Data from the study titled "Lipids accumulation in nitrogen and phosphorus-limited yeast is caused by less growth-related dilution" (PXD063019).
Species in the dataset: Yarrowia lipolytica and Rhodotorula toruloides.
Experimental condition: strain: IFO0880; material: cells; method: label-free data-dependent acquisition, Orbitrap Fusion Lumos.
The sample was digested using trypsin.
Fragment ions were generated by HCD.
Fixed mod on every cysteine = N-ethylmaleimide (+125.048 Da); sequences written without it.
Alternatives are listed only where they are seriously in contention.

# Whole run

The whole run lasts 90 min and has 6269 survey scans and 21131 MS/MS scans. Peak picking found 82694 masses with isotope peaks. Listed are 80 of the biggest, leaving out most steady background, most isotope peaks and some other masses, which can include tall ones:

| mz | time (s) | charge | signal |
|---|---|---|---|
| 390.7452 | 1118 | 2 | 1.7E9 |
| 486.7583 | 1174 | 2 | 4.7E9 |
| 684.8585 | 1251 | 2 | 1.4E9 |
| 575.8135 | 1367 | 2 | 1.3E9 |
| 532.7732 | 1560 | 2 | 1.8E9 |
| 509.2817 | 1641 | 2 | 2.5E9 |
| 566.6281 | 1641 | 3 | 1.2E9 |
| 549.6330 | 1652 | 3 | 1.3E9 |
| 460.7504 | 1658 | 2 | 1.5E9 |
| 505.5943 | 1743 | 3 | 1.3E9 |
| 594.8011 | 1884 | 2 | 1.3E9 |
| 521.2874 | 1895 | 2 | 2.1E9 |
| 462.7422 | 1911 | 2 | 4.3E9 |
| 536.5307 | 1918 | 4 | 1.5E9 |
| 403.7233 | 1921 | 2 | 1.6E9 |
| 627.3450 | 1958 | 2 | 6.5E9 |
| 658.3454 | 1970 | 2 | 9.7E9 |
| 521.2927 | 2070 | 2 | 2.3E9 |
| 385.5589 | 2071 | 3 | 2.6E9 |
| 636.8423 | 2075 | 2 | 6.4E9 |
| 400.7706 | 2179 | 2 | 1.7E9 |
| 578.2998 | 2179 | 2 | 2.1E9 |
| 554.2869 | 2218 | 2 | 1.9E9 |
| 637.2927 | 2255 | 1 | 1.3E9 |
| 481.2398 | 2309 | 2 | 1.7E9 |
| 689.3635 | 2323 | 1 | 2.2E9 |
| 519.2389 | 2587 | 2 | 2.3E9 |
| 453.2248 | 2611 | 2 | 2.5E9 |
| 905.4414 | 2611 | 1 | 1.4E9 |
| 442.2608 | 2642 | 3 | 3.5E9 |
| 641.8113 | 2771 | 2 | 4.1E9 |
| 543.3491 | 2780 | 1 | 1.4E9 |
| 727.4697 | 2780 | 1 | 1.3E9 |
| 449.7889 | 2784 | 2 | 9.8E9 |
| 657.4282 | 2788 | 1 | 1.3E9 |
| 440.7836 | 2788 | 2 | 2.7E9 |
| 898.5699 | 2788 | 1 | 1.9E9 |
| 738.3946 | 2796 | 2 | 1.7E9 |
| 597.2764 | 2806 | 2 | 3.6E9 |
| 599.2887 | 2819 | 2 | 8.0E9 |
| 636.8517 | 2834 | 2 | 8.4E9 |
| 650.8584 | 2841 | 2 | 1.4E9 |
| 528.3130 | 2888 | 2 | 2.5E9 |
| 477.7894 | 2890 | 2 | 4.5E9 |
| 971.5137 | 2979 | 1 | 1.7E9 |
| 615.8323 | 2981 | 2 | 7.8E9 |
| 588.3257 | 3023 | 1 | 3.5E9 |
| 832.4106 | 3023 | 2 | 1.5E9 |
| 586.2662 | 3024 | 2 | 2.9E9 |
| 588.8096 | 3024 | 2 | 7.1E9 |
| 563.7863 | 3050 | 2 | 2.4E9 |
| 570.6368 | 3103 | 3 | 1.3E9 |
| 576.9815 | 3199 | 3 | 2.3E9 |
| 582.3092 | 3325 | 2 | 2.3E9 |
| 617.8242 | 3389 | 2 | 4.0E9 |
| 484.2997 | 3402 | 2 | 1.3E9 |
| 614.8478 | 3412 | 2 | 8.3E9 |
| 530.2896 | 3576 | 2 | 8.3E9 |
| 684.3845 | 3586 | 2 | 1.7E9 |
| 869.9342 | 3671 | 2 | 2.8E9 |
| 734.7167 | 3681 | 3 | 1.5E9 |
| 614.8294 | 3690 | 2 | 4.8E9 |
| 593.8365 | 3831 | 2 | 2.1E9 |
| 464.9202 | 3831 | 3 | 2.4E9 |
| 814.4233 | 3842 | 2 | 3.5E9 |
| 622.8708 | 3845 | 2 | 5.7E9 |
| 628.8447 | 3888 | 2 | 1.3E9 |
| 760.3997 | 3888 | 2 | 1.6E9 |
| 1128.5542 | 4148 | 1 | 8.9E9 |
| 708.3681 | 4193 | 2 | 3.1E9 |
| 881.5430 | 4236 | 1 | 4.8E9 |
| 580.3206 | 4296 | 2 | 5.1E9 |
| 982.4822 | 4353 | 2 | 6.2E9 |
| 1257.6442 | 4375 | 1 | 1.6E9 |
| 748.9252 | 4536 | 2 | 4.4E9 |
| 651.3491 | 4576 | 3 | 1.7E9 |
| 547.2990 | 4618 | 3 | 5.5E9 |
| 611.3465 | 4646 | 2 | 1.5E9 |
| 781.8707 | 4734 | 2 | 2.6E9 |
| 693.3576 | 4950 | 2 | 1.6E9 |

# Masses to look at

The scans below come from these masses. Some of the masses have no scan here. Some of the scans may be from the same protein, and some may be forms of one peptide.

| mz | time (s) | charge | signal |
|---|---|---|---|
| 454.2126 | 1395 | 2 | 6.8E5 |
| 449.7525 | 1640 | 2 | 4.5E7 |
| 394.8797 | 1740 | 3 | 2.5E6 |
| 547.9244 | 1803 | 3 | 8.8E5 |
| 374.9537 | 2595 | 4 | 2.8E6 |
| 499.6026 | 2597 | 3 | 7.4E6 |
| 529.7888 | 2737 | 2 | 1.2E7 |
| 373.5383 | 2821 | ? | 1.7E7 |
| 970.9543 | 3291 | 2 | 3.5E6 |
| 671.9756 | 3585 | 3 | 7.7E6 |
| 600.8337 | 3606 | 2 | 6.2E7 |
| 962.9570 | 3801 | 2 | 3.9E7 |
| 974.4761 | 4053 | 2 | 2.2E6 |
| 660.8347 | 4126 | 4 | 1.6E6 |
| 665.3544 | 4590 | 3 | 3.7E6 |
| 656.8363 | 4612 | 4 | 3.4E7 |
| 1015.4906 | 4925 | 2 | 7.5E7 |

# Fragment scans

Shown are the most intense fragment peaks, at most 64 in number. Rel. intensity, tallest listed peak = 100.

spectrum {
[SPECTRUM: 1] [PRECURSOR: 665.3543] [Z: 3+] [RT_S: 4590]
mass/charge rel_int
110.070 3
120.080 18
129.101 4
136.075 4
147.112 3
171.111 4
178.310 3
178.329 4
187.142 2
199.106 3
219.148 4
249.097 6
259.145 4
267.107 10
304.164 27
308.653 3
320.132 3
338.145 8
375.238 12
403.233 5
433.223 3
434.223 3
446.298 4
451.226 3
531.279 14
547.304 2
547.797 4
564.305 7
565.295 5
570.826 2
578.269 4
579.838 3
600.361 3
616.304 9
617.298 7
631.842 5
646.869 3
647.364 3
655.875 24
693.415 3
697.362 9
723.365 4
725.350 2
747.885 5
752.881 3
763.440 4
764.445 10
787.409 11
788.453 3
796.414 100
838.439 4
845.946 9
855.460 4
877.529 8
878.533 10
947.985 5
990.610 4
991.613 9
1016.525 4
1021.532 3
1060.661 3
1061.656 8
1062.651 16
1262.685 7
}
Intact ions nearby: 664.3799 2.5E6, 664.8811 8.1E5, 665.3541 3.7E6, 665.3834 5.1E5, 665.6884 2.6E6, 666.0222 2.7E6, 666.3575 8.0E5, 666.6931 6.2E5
Annotated peaks:
  147.112 y1 +K
  446.298 y4 +SLV
  1021.532 y9
  1262.685 y12 +GAL
  631.842 y12++
  697.362 y13++ +M
  747.885 y14++ +T
  796.414 y15++ +P
  845.946 y16++ +V
  947.985 y18++ +GF
  304.164 b3 +VGF
  403.233 b4 +V
  434.223 y8-NH3++
  787.409 y15-H2O++
  129.101 a2
  375.238 a4
  171.111 internal-PT-CO
  199.106 internal-PT
  110.070 Imm-H
  120.080 Imm-F
Putative IDs:
#1 VGFVPTMGALHDGH[Oxidation]LSLVK (0.35)
#2 VGFVPTMGALH[Oxidation]DGHLSLVK (0.35)
Same sequence; the site is what is uncertain.
Source protein: Pantoate--beta-alanine ligase (FGENESH: predicted gene_13.33, A0A0K3CNT1), if the peptide is right

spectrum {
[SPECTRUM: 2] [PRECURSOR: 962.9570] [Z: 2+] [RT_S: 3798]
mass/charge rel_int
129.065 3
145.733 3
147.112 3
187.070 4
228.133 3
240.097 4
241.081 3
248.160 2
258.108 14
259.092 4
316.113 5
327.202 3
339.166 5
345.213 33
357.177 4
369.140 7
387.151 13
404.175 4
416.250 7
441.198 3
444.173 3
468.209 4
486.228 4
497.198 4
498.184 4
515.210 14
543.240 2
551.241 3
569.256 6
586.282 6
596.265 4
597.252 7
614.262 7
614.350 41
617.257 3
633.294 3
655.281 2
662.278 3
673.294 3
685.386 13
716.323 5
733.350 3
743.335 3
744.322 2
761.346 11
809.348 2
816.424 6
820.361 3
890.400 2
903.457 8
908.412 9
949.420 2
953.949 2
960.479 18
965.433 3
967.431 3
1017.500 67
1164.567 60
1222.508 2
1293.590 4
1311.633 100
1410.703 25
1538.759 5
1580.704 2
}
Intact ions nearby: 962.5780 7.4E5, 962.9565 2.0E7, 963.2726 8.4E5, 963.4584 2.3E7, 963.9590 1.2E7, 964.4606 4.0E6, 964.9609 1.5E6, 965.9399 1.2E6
Annotated peaks:
  147.112 y1 +K
  248.160 y2 +T
  345.213 y3 +P
  416.250 y4 +A
  614.350 y6 +PT
  685.386 y7 +A
  816.424 y8 +M
  903.457 y9 +S
  960.479 y10 +G
  1017.500 y11 +G
  1164.567 y12 +F
  1311.633 y13 +F
  1410.703 y14 +V
  1538.759 y15 +Q
  129.065 b2 +AG
  258.108 b3 +E
  387.151 b4 +E
  515.210 b5 +Q
  761.346 b7 +VF
  908.412 b8 +F
  965.433 b9 +G
  1580.704 b16
  327.202 y3-H2O
  240.097 b3-H2O
  369.140 b4-H2O
  497.198 b5-H2O
  498.184 b5-NH3
  596.265 b6-H2O
  597.252 b6-NH3
  743.335 b7-H2O
  744.322 b7-NH3
  890.400 b8-H2O
  1222.508 b12-H2O
  733.350 a7
  953.949 p-H2O++
  187.070 internal-GE
  228.133 internal-QV
  241.081 internal-EE-H2O
  259.092 internal-EE
  316.113 internal-GEE
  339.166 internal-EQV-H2O
  357.177 internal-EQV
  444.173 internal-GEEQ
Putative IDs:
#1 AGEEQVFFGGSMAPTAPTK (0.99)
Source protein: DASH complex subunit DUO1 (FGENESH: predicted gene_13.269, A0A0K3CNL6)

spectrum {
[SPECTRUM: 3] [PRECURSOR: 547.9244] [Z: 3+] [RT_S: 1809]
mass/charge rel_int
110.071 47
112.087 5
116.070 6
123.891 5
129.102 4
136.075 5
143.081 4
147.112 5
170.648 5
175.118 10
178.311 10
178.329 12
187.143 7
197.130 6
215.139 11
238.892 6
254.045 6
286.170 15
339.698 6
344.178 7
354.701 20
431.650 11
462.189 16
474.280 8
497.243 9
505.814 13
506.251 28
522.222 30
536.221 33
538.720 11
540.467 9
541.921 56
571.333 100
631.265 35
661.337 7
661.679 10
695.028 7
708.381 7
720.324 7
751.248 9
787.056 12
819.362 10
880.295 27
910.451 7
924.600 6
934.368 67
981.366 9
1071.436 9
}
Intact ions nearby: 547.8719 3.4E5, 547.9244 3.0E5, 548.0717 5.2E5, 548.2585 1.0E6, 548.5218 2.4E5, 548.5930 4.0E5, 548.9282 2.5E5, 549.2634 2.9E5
Annotated peaks:
  175.118 y1 +R
  474.280 y3 +LW
  571.333 y4 +P
  286.170 y4++
  708.381 y5 +H
  354.701 y5++
  910.451 y7 +SN[Deamidated]
  506.251 y8++ +T
  631.265 b5
  934.368 b8 +TSN[Deamidated]
  1071.436 b9 +H
  536.221 b9++
  497.243 y8-H2O++
  541.921 p-H2O+++
  110.071 Imm-H
  112.087 Imm-R-NH3
Putative IDs:
#1 REETDTSN[Deamidated]HPLWR (0.98)
Source protein: Large ribosomal subunit protein uL29m (FGENESH: predicted gene_14.229, A0A0K3CPB7)

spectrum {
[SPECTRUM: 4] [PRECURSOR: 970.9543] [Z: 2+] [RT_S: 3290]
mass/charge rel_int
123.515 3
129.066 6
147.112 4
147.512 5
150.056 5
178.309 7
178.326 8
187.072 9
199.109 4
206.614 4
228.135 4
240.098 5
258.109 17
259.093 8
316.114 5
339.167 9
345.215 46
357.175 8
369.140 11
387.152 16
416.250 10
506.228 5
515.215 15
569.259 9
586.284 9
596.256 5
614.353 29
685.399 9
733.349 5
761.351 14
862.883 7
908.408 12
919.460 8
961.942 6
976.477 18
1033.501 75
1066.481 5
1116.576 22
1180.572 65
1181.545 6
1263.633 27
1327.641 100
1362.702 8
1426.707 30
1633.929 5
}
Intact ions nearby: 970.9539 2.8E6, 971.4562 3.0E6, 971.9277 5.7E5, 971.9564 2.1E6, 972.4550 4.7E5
Against scan 2, the neutral mass is about 15.99 Da heavier. The peaks in common include that scan's b5, b7, b8, y1, y3, y4, y6 and y7. Moved by the same mass: that scan's y9 to 919.460, y10 to 976.477, y11 to 1033.501, y12 to 1180.572, y13 to 1327.641.
Annotated peaks:
  147.112 y1 +K
  345.215 y3 +PT
  416.250 y4 +A
  614.353 y6 +PT
  685.399 y7 +A
  919.460 y9 +SM[Oxidation]
  976.477 y10 +G
  1033.501 y11 +G
  1180.572 y12 +F
  1327.641 y13 +F
  1426.707 y14 +V
  129.066 b2 +AG
  258.109 b3 +E
  387.152 b4 +E
  515.215 b5 +Q
  761.351 b7 +VF
  908.408 b8 +F
  1116.576 y12-CH4SO
  1263.633 y13-CH4SO
  1362.702 y14-CH4SO
  240.098 b3-H2O
  369.140 b4-H2O
  733.349 a7
  961.942 p-H2O++
  187.072 internal-GE
  199.109 internal-PT
  228.135 internal-QV
  259.093 internal-EE
  316.114 internal-GEE
  339.167 internal-EQV-H2O
  357.175 internal-EQV
Putative IDs:
#1 AGEEQVFFGGSM[Oxidation]APTAPTK (0.99)
Source protein: DASH complex subunit DUO1 (FGENESH: predicted gene_13.269, A0A0K3CNL6)

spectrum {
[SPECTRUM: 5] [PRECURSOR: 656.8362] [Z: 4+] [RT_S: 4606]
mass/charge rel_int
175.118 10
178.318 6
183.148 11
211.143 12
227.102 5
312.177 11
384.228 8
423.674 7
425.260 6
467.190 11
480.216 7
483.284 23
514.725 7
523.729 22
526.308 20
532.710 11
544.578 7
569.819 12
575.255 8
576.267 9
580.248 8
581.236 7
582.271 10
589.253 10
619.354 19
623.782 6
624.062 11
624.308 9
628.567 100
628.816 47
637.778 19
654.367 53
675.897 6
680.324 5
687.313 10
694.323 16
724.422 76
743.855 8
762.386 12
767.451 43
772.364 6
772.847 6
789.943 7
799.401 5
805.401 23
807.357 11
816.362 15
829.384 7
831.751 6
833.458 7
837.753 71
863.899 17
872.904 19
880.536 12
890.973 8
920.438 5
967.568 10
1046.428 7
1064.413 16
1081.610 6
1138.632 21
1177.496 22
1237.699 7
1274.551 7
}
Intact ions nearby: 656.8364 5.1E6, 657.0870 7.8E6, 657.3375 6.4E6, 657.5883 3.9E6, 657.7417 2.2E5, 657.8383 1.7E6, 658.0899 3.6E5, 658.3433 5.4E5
Annotated peaks:
  175.118 y1 +R
  312.177 y2 +H
  425.260 y3 +I
  526.308 y4 +T
  654.367 y5 +Q
  767.451 y6 +I
  384.228 y6++
  880.536 y7 +L
  967.568 y8 +S
  1081.610 y9 +N
  1138.632 y10 +G
  569.819 y10++
  1237.699 y11 +V
  619.354 y11++
  675.897 y12++ +L
  724.422 y13++ +P
  483.284 y13+++
  789.943 y14++ +M
  833.458 y15++ +S
  890.973 y16++ +D
  762.386 y20+++
  805.401 y21+++ +E
  837.753 y22+++ +P
  628.567 y22++++
  211.143 b2 +IP
  480.216 b8++
  523.729 b9++ +S
  1177.496 b10 +M
  589.253 b10++
  1274.551 b11 +P
  637.778 b11++
  694.323 b12++ +L
  743.855 b13++ +V
  772.364 b14++ +G
  829.384 b15++ +N
  872.904 b16++ +S
  514.725 b9-H2O++
  580.248 b10-H2O++
  863.899 b16-H2O++
  920.438 b17-H2O++
  183.148 a2
  227.102 internal-PE
  628.816 y22++++ 13C
Putative IDs:
#1 IPEGFYHDSMPLVGNSLIQTIHR (0.99)
Source protein: R3H-associated N-terminal domain-containing protein (FGENESH: predicted gene_11.3, A0A0K3CR13)

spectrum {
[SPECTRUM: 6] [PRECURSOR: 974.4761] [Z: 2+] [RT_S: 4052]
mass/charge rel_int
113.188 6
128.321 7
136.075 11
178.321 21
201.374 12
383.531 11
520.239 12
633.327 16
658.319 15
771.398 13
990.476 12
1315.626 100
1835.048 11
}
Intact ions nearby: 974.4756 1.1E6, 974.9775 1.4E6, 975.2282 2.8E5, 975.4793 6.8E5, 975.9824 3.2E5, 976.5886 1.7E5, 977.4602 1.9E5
Annotated peaks: no ion series assigned
Putative IDs: no peptide assigned

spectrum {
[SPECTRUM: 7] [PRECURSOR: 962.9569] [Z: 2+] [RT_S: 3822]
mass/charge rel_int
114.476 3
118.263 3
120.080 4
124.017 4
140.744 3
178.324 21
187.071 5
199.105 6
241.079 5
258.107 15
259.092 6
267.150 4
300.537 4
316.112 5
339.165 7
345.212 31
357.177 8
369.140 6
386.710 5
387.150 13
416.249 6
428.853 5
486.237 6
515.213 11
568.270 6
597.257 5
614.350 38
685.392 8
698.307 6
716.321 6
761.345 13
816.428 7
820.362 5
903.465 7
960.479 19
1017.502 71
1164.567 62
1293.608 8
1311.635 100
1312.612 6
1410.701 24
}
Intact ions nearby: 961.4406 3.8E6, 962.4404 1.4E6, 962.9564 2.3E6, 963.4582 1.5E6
Same precursor as scan 2 and at about the same time. Recurring here: that scan's y7, y8, y9, y10, y11, y12, y13 and y14.
Annotated peaks:
  345.212 y3 +PTK
  416.249 y4 +A
  614.350 y6 +PT
  685.392 y7 +A
  816.428 y8 +M
  903.465 y9 +S
  960.479 y10 +G
  1017.502 y11 +G
  1164.567 y12 +F
  1311.635 y13 +F
  1410.701 y14 +V
  258.107 b3 +AGE
  387.150 b4 +E
  515.213 b5 +Q
  761.345 b7 +VF
  369.140 b4-H2O
  597.257 b6-NH3
  187.071 internal-GE
  199.105 internal-PT
  241.079 internal-EE-H2O
  259.092 internal-EE
  316.112 internal-GEE
  339.165 internal-EQV-H2O
  357.177 internal-EQV
  120.080 Imm-F
Putative IDs:
#1 AGEEQVFFGGSMAPTAPTK (0.99)
Source protein: DASH complex subunit DUO1 (FGENESH: predicted gene_13.269, A0A0K3CNL6)

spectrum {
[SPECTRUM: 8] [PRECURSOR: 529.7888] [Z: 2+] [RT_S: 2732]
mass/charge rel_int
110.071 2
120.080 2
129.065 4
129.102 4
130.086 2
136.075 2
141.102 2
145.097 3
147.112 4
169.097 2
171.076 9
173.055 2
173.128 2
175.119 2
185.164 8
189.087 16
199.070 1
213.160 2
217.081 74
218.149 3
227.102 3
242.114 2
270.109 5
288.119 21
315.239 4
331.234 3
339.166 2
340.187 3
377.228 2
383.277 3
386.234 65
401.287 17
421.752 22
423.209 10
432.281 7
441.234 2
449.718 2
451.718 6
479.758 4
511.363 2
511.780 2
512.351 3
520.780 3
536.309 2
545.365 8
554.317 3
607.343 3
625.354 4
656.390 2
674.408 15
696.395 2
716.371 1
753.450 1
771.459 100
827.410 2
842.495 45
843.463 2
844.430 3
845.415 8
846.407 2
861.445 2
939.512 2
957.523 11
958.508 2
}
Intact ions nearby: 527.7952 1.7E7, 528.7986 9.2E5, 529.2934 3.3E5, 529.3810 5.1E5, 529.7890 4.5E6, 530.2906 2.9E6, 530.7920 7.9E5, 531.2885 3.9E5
Annotated peaks:
  147.112 y1 +K
  218.149 y2 +A
  331.234 y3 +L
  432.281 y4 +T
  545.365 y5 +L
  674.408 y6 +E
  771.459 y7 +P
  386.234 y7++
  842.495 y8 +A
  421.752 y8++
  957.523 y9 +D
  217.081 b2 +TD
  288.119 b3 +A
  129.102 y1-H2O
  130.086 y1-NH3
  656.390 y6-H2O
  753.450 y7-H2O
  377.228 y7-H2O++
  939.512 y9-H2O
  199.070 b2-H2O
  270.109 b3-H2O
  189.087 a2
  520.780 p-H2O++
  141.102 internal-AP-CO
  169.097 internal-AP
  227.102 internal-PE
  340.187 internal-PEL
  441.234 internal-PELT
  554.317 internal-PELTL
  625.354 internal-PELTLA
Putative IDs:
#1 TDAPELTLAK (0.99)
Source protein: Glutathione S-transferase (FGENESH: predicted gene_1.453, A0A0K3C7D6)

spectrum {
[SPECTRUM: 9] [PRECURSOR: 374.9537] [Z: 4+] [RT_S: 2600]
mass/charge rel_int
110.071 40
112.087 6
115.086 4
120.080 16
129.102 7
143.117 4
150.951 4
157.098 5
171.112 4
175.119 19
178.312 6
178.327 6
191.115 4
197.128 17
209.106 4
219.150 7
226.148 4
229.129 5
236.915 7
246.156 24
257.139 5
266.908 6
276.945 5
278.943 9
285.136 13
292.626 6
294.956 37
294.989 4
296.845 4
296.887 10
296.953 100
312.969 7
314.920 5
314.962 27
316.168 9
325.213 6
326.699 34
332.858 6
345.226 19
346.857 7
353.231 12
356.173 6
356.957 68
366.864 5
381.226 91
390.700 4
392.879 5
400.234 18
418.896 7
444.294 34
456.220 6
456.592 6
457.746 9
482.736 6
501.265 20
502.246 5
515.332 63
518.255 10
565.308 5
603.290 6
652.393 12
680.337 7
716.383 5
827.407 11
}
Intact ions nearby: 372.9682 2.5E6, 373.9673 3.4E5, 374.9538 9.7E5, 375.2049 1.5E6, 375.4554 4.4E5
Annotated peaks:
  175.119 y1 +R
  246.156 y2 +A
  345.226 y3 +V
  444.294 y4 +V
  515.332 y5 +A
  652.393 y6 +H
  326.699 y6++
  400.234 y7++ +F
  457.746 y8++ +D
  501.265 y9++ +S
  366.864 y10+++ +P
  418.896 y11+++ +R
  456.592 y12+++ +L
  229.129 y2-NH3
  381.226 b3-H2O
  191.115 b3-H2O++
  565.308 b5-H2O
  680.337 b6-H2O
  827.407 b7-H2O
  482.736 b8-H2O++
  518.255 b9-H2O++
  143.117 internal-AV-CO
  171.112 internal-AV
  209.106 internal-HA
  257.139 internal-FH-CO
  285.136 internal-FH
  356.173 internal-FHA
  456.220 internal-RPSD
  110.071 Imm-H
  112.087 Imm-R-NH3
  120.080 Imm-F
Putative IDs:
#1 ELRPSDFHAVVAR (0.99)
Source protein: BY PROTMAP: gi|472588404|gb|EMS25876.1| butirosin biosynthesis, BtrG-like protein [Rhodosporidium toruloides NP11] gi|647396195|emb|CDR38219.1| RHTO0S03e06106g1_1 [Rhodosporidium toruloides] (FGENESH: predicted gene_1.617, A0A0K3CC70)

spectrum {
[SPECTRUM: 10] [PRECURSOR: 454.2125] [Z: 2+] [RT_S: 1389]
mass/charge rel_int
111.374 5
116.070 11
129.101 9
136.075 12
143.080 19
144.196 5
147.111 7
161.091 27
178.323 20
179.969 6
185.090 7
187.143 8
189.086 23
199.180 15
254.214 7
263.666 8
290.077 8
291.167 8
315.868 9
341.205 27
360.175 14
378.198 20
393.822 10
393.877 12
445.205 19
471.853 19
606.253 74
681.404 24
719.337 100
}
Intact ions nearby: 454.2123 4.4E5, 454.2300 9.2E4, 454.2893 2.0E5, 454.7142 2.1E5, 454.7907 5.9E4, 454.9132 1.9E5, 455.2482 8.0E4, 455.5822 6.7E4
Annotated peaks:
  147.111 y1 +K
  291.167 y3 +SG
  378.198 y4 +S
  606.253 y5 +C
  719.337 y6 +I
  360.175 y6++
  189.086 b2 +ST
  129.101 y1-H2O
  161.091 a2
  445.205 p-H2O++
Putative IDs:
#1 STICSSGK (0.99)
Source protein: Proteophosphoglycan 5 (FGENESH: predicted gene_8.199, A0A0K3CHR2)

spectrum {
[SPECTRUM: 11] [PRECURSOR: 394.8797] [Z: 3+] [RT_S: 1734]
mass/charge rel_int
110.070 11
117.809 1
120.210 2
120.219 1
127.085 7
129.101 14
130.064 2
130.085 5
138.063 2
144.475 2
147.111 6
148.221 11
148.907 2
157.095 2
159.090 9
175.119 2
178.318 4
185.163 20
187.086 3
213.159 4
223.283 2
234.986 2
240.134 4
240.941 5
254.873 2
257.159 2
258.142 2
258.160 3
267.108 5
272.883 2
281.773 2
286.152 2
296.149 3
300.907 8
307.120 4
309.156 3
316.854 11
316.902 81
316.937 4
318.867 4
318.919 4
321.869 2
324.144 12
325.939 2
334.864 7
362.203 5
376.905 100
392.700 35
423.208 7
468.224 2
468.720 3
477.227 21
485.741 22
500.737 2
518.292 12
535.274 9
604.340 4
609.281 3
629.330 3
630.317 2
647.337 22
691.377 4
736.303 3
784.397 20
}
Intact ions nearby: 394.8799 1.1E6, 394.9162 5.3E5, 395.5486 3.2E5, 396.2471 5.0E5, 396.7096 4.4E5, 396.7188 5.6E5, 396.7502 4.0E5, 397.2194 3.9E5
Annotated peaks:
  147.111 y1 +K
  362.203 y3 +SQ
  518.292 y5 +GV
  647.337 y6 +E
  784.397 y7 +H
  392.700 y7++
  485.741 y8++ +W
  535.274 y9++ +V
  213.159 b2 +IV
  129.101 y1-H2O
  130.085 y1-NH3
  257.159 y2-H2O
  258.142 y2-NH3
  629.330 y6-H2O
  477.227 y8-NH3++
  185.163 a2
  110.070 Imm-H
  159.090 Imm-W
Putative IDs:
#1 IVWHEGVSQK (0.99)
Source protein: Adenylyl-sulfate kinase (FGENESH: predicted gene_1.301, A0A061AW89)

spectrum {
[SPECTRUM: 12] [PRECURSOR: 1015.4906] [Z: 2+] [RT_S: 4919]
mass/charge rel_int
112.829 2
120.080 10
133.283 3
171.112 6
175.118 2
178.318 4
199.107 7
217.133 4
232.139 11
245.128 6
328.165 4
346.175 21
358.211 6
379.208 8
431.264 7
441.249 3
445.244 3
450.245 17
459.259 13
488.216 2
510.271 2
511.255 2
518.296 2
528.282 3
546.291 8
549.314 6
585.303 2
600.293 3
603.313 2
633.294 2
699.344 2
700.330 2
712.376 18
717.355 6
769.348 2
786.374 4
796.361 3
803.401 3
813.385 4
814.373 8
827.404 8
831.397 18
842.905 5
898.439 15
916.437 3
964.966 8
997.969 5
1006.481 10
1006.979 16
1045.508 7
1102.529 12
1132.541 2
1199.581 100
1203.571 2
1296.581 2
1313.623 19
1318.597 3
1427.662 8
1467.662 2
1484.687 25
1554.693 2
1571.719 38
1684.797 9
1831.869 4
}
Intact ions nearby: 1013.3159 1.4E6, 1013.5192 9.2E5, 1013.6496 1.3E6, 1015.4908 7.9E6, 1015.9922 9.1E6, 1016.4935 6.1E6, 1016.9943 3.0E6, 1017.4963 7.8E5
Annotated peaks:
  175.118 y1 +R
  232.139 y2 +G
  379.208 y3 +F
  450.245 y4 +A
  549.314 y5 +V
  712.376 y6 +Y
  827.404 y7 +D
  898.439 y8 +A
  1045.508 y9 +F
  1102.529 y10 +G
  1199.581 y11 +P
  600.293 y11++
  1313.623 y12 +N
  1427.662 y13 +N
  1484.687 y14 +G
  1571.719 y15 +S
  1684.797 y16 +L
  842.905 y16++
  1831.869 y17 +F
  916.437 y17++
  964.966 y18++ +P
  199.107 b2 +TP
  346.175 b3 +F
  459.259 b4 +L
  546.291 b5 +S
  603.313 b6 +G
  717.355 b7 +N
  831.397 b8 +N
  1132.541 b11 +PGF
  1203.571 b12 +A
  1318.597 b13 +D
  1467.662 y14-NH3
  1554.693 y15-NH3
  328.165 b3-H2O
  441.249 b4-H2O
  528.282 b5-H2O
  585.303 b6-H2O
  699.344 b7-H2O
  700.330 b7-NH3
  813.385 b8-H2O
  814.373 b8-NH3
  171.112 a2
  431.264 a4
  518.296 a5
  803.401 a8
  1006.481 p-H2O++
  1006.979 p-NH3++
  217.133 internal-PF-CO
  245.128 internal-PF
  358.211 internal-PFL
  445.244 internal-PFLS
  488.216 internal-PGFAD
  120.080 Imm-F
Putative IDs:
#1 TPFLSGNNPGFADYVAFGR (0.99)
Source protein: Glutathione S-transferase (FGENESH: predicted gene_1.453, A0A0K3C7D6)

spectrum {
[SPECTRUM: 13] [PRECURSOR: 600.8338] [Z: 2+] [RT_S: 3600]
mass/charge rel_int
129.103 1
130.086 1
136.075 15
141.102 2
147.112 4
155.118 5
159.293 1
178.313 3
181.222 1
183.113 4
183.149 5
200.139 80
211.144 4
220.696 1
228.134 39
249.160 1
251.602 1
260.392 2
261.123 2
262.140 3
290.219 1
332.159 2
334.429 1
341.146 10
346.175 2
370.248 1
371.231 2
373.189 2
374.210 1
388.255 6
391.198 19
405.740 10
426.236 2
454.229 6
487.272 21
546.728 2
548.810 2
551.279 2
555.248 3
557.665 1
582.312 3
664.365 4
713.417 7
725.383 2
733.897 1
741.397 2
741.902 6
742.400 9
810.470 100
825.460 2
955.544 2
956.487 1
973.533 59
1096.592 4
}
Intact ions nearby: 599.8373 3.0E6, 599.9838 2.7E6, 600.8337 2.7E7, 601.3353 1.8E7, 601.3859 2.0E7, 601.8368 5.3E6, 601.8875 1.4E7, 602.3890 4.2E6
Annotated peaks:
  147.112 y1 +K
  388.255 y3 +QL
  713.417 y6 +LPD
  810.470 y7 +P
  405.740 y7++
  973.533 y8 +Y
  487.272 y8++
  228.134 b2 +NI
  391.198 b3 +Y
  129.103 y1-H2O
  130.086 y1-NH3
  371.231 y3-NH3
  373.189 b3-H2O
  200.139 a2
  183.149 internal-PL-CO
  211.144 internal-PL
  261.123 internal-YP
  341.146 internal-PDQ
  454.229 internal-LPDQ
  551.279 internal-PLPDQ
  664.365 internal-PLPDQL
  136.075 Imm-Y
Putative IDs:
#1 NIYPLPDQLK (0.90)
Source protein: methionyl-tRNA formyltransferase (FGENESH: predicted gene_18.116, A0A0K3CPP9)

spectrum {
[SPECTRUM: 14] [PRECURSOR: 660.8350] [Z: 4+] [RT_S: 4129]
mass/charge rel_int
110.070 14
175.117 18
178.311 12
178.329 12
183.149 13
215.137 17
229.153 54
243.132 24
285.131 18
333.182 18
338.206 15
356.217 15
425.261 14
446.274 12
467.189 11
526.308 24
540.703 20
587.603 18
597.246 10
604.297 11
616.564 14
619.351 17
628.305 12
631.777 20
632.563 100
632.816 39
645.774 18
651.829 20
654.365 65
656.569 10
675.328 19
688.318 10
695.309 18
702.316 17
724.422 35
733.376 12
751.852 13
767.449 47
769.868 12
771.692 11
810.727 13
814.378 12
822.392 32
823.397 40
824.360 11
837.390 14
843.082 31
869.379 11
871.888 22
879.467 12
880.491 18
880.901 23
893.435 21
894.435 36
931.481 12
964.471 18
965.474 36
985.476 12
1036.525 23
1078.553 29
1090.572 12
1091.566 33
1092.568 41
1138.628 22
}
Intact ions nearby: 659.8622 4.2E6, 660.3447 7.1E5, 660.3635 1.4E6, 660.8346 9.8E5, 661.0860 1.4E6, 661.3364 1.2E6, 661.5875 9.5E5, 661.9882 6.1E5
Relative to scan 5, this peptide measures about 16.00 Da heavier. The peaks in common include scan 5's y1, y3, y4, y5, y6, y10, y11++ and y13++. Shifted by that mass, divided by the ion's charge: scan 5's b10++ to 597.246, b11++ to 645.774, b12++ to 702.316, b13++ to 751.852, b15++ to 837.390.
Annotated peaks:
  175.117 y1 +R
  425.261 y3 +IH
  526.308 y4 +T
  654.365 y5 +Q
  767.449 y6 +I
  1138.628 y10
  619.351 y11++ +V
  724.422 y13++ +PL
  810.727 y21+++
  843.082 y22+++ +P
  632.563 y22++++
  597.246 b10++
  645.774 b11++ +P
  702.316 b12++ +L
  751.852 b13++ +V
  837.390 b15++ +GN
  880.901 b16++ +S
  871.888 b16-H2O++
  985.476 b18-NH3++
  183.149 a2
  110.070 Imm-H
  632.816 y22++++ 13C
Putative IDs:
#1 IPEGFYHDSM[Oxidation]PLVGNSLIQTIHR (0.99)
Source protein: R3H-associated N-terminal domain-containing protein (FGENESH: predicted gene_11.3, A0A0K3CR13)

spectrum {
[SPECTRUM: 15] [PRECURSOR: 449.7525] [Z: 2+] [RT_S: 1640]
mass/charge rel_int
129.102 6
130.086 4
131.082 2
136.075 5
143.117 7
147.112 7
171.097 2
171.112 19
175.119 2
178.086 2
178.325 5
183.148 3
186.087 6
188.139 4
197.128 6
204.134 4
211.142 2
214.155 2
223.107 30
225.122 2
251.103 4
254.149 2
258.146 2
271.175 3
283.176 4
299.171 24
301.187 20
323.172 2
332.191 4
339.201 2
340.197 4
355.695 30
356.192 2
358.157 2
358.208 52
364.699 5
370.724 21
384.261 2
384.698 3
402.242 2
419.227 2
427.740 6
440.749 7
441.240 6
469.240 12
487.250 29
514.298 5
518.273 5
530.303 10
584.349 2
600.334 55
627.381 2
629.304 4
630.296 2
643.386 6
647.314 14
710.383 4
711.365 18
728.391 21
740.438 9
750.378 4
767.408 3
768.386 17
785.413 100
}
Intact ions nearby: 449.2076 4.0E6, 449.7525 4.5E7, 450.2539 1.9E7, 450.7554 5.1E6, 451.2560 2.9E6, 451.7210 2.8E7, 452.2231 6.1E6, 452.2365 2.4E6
Annotated peaks:
  147.112 y1 +K
  204.134 y2 +G
  301.187 y3 +P
  358.208 y4 +G
  487.250 y5 +E
  600.334 y6 +L
  728.391 y7 +Q
  364.699 y7++
  785.413 y8 +G
  171.112 b2 +LG
  299.171 b3 +Q
  129.102 y1-H2O
  130.086 y1-NH3
  283.176 y3-H2O
  340.197 y4-H2O
  171.097 y4-NH3++
  469.240 y5-H2O
  710.383 y7-H2O
  711.365 y7-NH3
  355.695 y7-H2O++
  767.408 y8-H2O
  768.386 y8-NH3
  384.698 y8-NH3++
  143.117 a2
  271.175 a3
  440.749 p-H2O++
  441.240 p-NH3++
  186.087 internal-GQ
Putative IDs:
#1 LGQLEGPGK (0.99)
Source protein: BY PROTMAP: gi|647403466|emb|CDR49580.1| RHTO0S28e00892g1_1 [Rhodosporidium toruloides] (FGENESH: predicted gene_5.225, A0A0K3CAR3)

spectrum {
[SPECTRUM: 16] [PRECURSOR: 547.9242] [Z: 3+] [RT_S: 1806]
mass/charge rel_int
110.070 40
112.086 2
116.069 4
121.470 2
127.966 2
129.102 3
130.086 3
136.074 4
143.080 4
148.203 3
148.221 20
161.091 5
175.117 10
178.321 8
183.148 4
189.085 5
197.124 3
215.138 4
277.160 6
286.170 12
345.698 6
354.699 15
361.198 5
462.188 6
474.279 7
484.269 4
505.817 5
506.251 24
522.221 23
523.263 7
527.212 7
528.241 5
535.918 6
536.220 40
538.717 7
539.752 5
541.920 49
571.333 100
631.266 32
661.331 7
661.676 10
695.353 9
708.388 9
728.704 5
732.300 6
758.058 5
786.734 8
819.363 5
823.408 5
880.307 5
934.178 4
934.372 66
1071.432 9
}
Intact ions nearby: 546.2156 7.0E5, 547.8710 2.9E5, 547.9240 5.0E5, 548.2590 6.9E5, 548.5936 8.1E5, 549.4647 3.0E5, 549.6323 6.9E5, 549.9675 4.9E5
The same precursor as scan 3 and at about the same time. Recurring here: scan 3's b9++, y1, y3, y4, y4++, y5, y5++ and y8++.
Annotated peaks:
  175.117 y1 +R
  361.198 y2 +W
  474.279 y3 +L
  571.333 y4 +P
  286.170 y4++
  708.388 y5 +H
  354.699 y5++
  823.408 y6 +N[Deamidated]
  506.251 y8++ +TS
  631.266 b5
  934.372 b8 +TSN[Deamidated]
  1071.432 b9 +H
  536.220 b9++
  527.212 b9-H2O++
  541.920 p-H2O+++
  161.091 internal-TS-CO
  189.085 internal-TS
  110.070 Imm-H
  112.086 Imm-R-NH3
Putative IDs:
#1 REETDTSN[Deamidated]HPLWR (0.99)
Source protein: Large ribosomal subunit protein uL29m (FGENESH: predicted gene_14.229, A0A0K3CPB7)

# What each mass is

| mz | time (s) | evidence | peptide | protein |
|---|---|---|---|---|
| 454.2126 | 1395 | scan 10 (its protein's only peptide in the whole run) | STICSSGK | Proteophosphoglycan 5 (A0A0K3CHR2) (rests on one peptide) |
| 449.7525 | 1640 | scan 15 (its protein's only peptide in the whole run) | LGQLEGPGK | BY PROTMAP: gi|647403466|emb|CDR49580.1| RHTO0S28e00892g1_1 [Rhodosporidium toruloides] (A0A0K3CAR3) (rests on one peptide) |
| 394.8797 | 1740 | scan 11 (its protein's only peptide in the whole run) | IVWHEGVSQK | Adenylyl-sulfate kinase (A0A061AW89) (rests on one peptide) |
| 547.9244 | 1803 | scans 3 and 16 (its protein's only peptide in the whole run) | REETDTSN[Deamidated]HPLWR | Large ribosomal subunit protein uL29m (A0A0K3CPB7) (rests on one peptide) |
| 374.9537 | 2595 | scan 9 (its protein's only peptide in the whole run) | ELRPSDFHAVVAR | BY PROTMAP: gi|472588404|gb|EMS25876.1| butirosin biosynthesis, BtrG-like protein [Rhodosporidium toruloides NP11] gi|647396195|emb|CDR38219.1| RHTO0S03e06106g1_1 [Rhodosporidium toruloides] (A0A0K3CC70) (rests on one peptide) |
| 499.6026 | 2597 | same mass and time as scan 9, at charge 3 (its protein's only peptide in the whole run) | ELRPSDFHAVVAR | BY PROTMAP: gi|472588404|gb|EMS25876.1| butirosin biosynthesis, BtrG-like protein [Rhodosporidium toruloides NP11] gi|647396195|emb|CDR38219.1| RHTO0S03e06106g1_1 [Rhodosporidium toruloides] (A0A0K3CC70) (rests on one peptide) |
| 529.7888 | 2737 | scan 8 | TDAPELTLAK | Glutathione S-transferase (A0A0K3C7D6) |
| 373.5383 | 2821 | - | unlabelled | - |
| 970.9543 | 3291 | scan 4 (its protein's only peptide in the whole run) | AGEEQVFFGGSM[Oxidation]APTAPTK | DASH complex subunit DUO1 (A0A0K3CNL6) (rests on one peptide) |
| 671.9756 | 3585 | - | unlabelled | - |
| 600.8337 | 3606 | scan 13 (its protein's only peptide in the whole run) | NIYPLPDQLK | methionyl-tRNA formyltransferase (A0A0K3CPP9) (rests on one peptide) |
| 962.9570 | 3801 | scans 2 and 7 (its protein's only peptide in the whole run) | AGEEQVFFGGSMAPTAPTK | DASH complex subunit DUO1 (A0A0K3CNL6) (rests on one peptide) |
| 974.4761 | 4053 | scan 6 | unlabelled | - |
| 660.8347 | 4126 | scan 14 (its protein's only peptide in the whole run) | IPEGFYHDSM[Oxidation]PLVGNSLIQTIHR | R3H-associated N-terminal domain-containing protein (A0A0K3CR13) (rests on one peptide) |
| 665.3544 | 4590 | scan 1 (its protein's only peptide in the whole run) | VGFVPTMGALHDGH[Oxidation]LSLVK (only a guess) | Pantoate--beta-alanine ligase (A0A0K3CNT1), if the peptide is right (rests on one peptide) |
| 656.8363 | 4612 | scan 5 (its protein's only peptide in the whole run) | IPEGFYHDSMPLVGNSLIQTIHR | R3H-associated N-terminal domain-containing protein (A0A0K3CR13) (rests on one peptide) |
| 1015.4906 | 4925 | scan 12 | TPFLSGNNPGFADYVAFGR | Glutathione S-transferase (A0A0K3C7D6) |

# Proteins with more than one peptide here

- Scans 8 and 12: 2 peptides of Glutathione S-transferase (FGENESH: predicted gene_1.453, A0A0K3C7D6). These scans cover residues 104-113 and 199-217 of its 267 residues.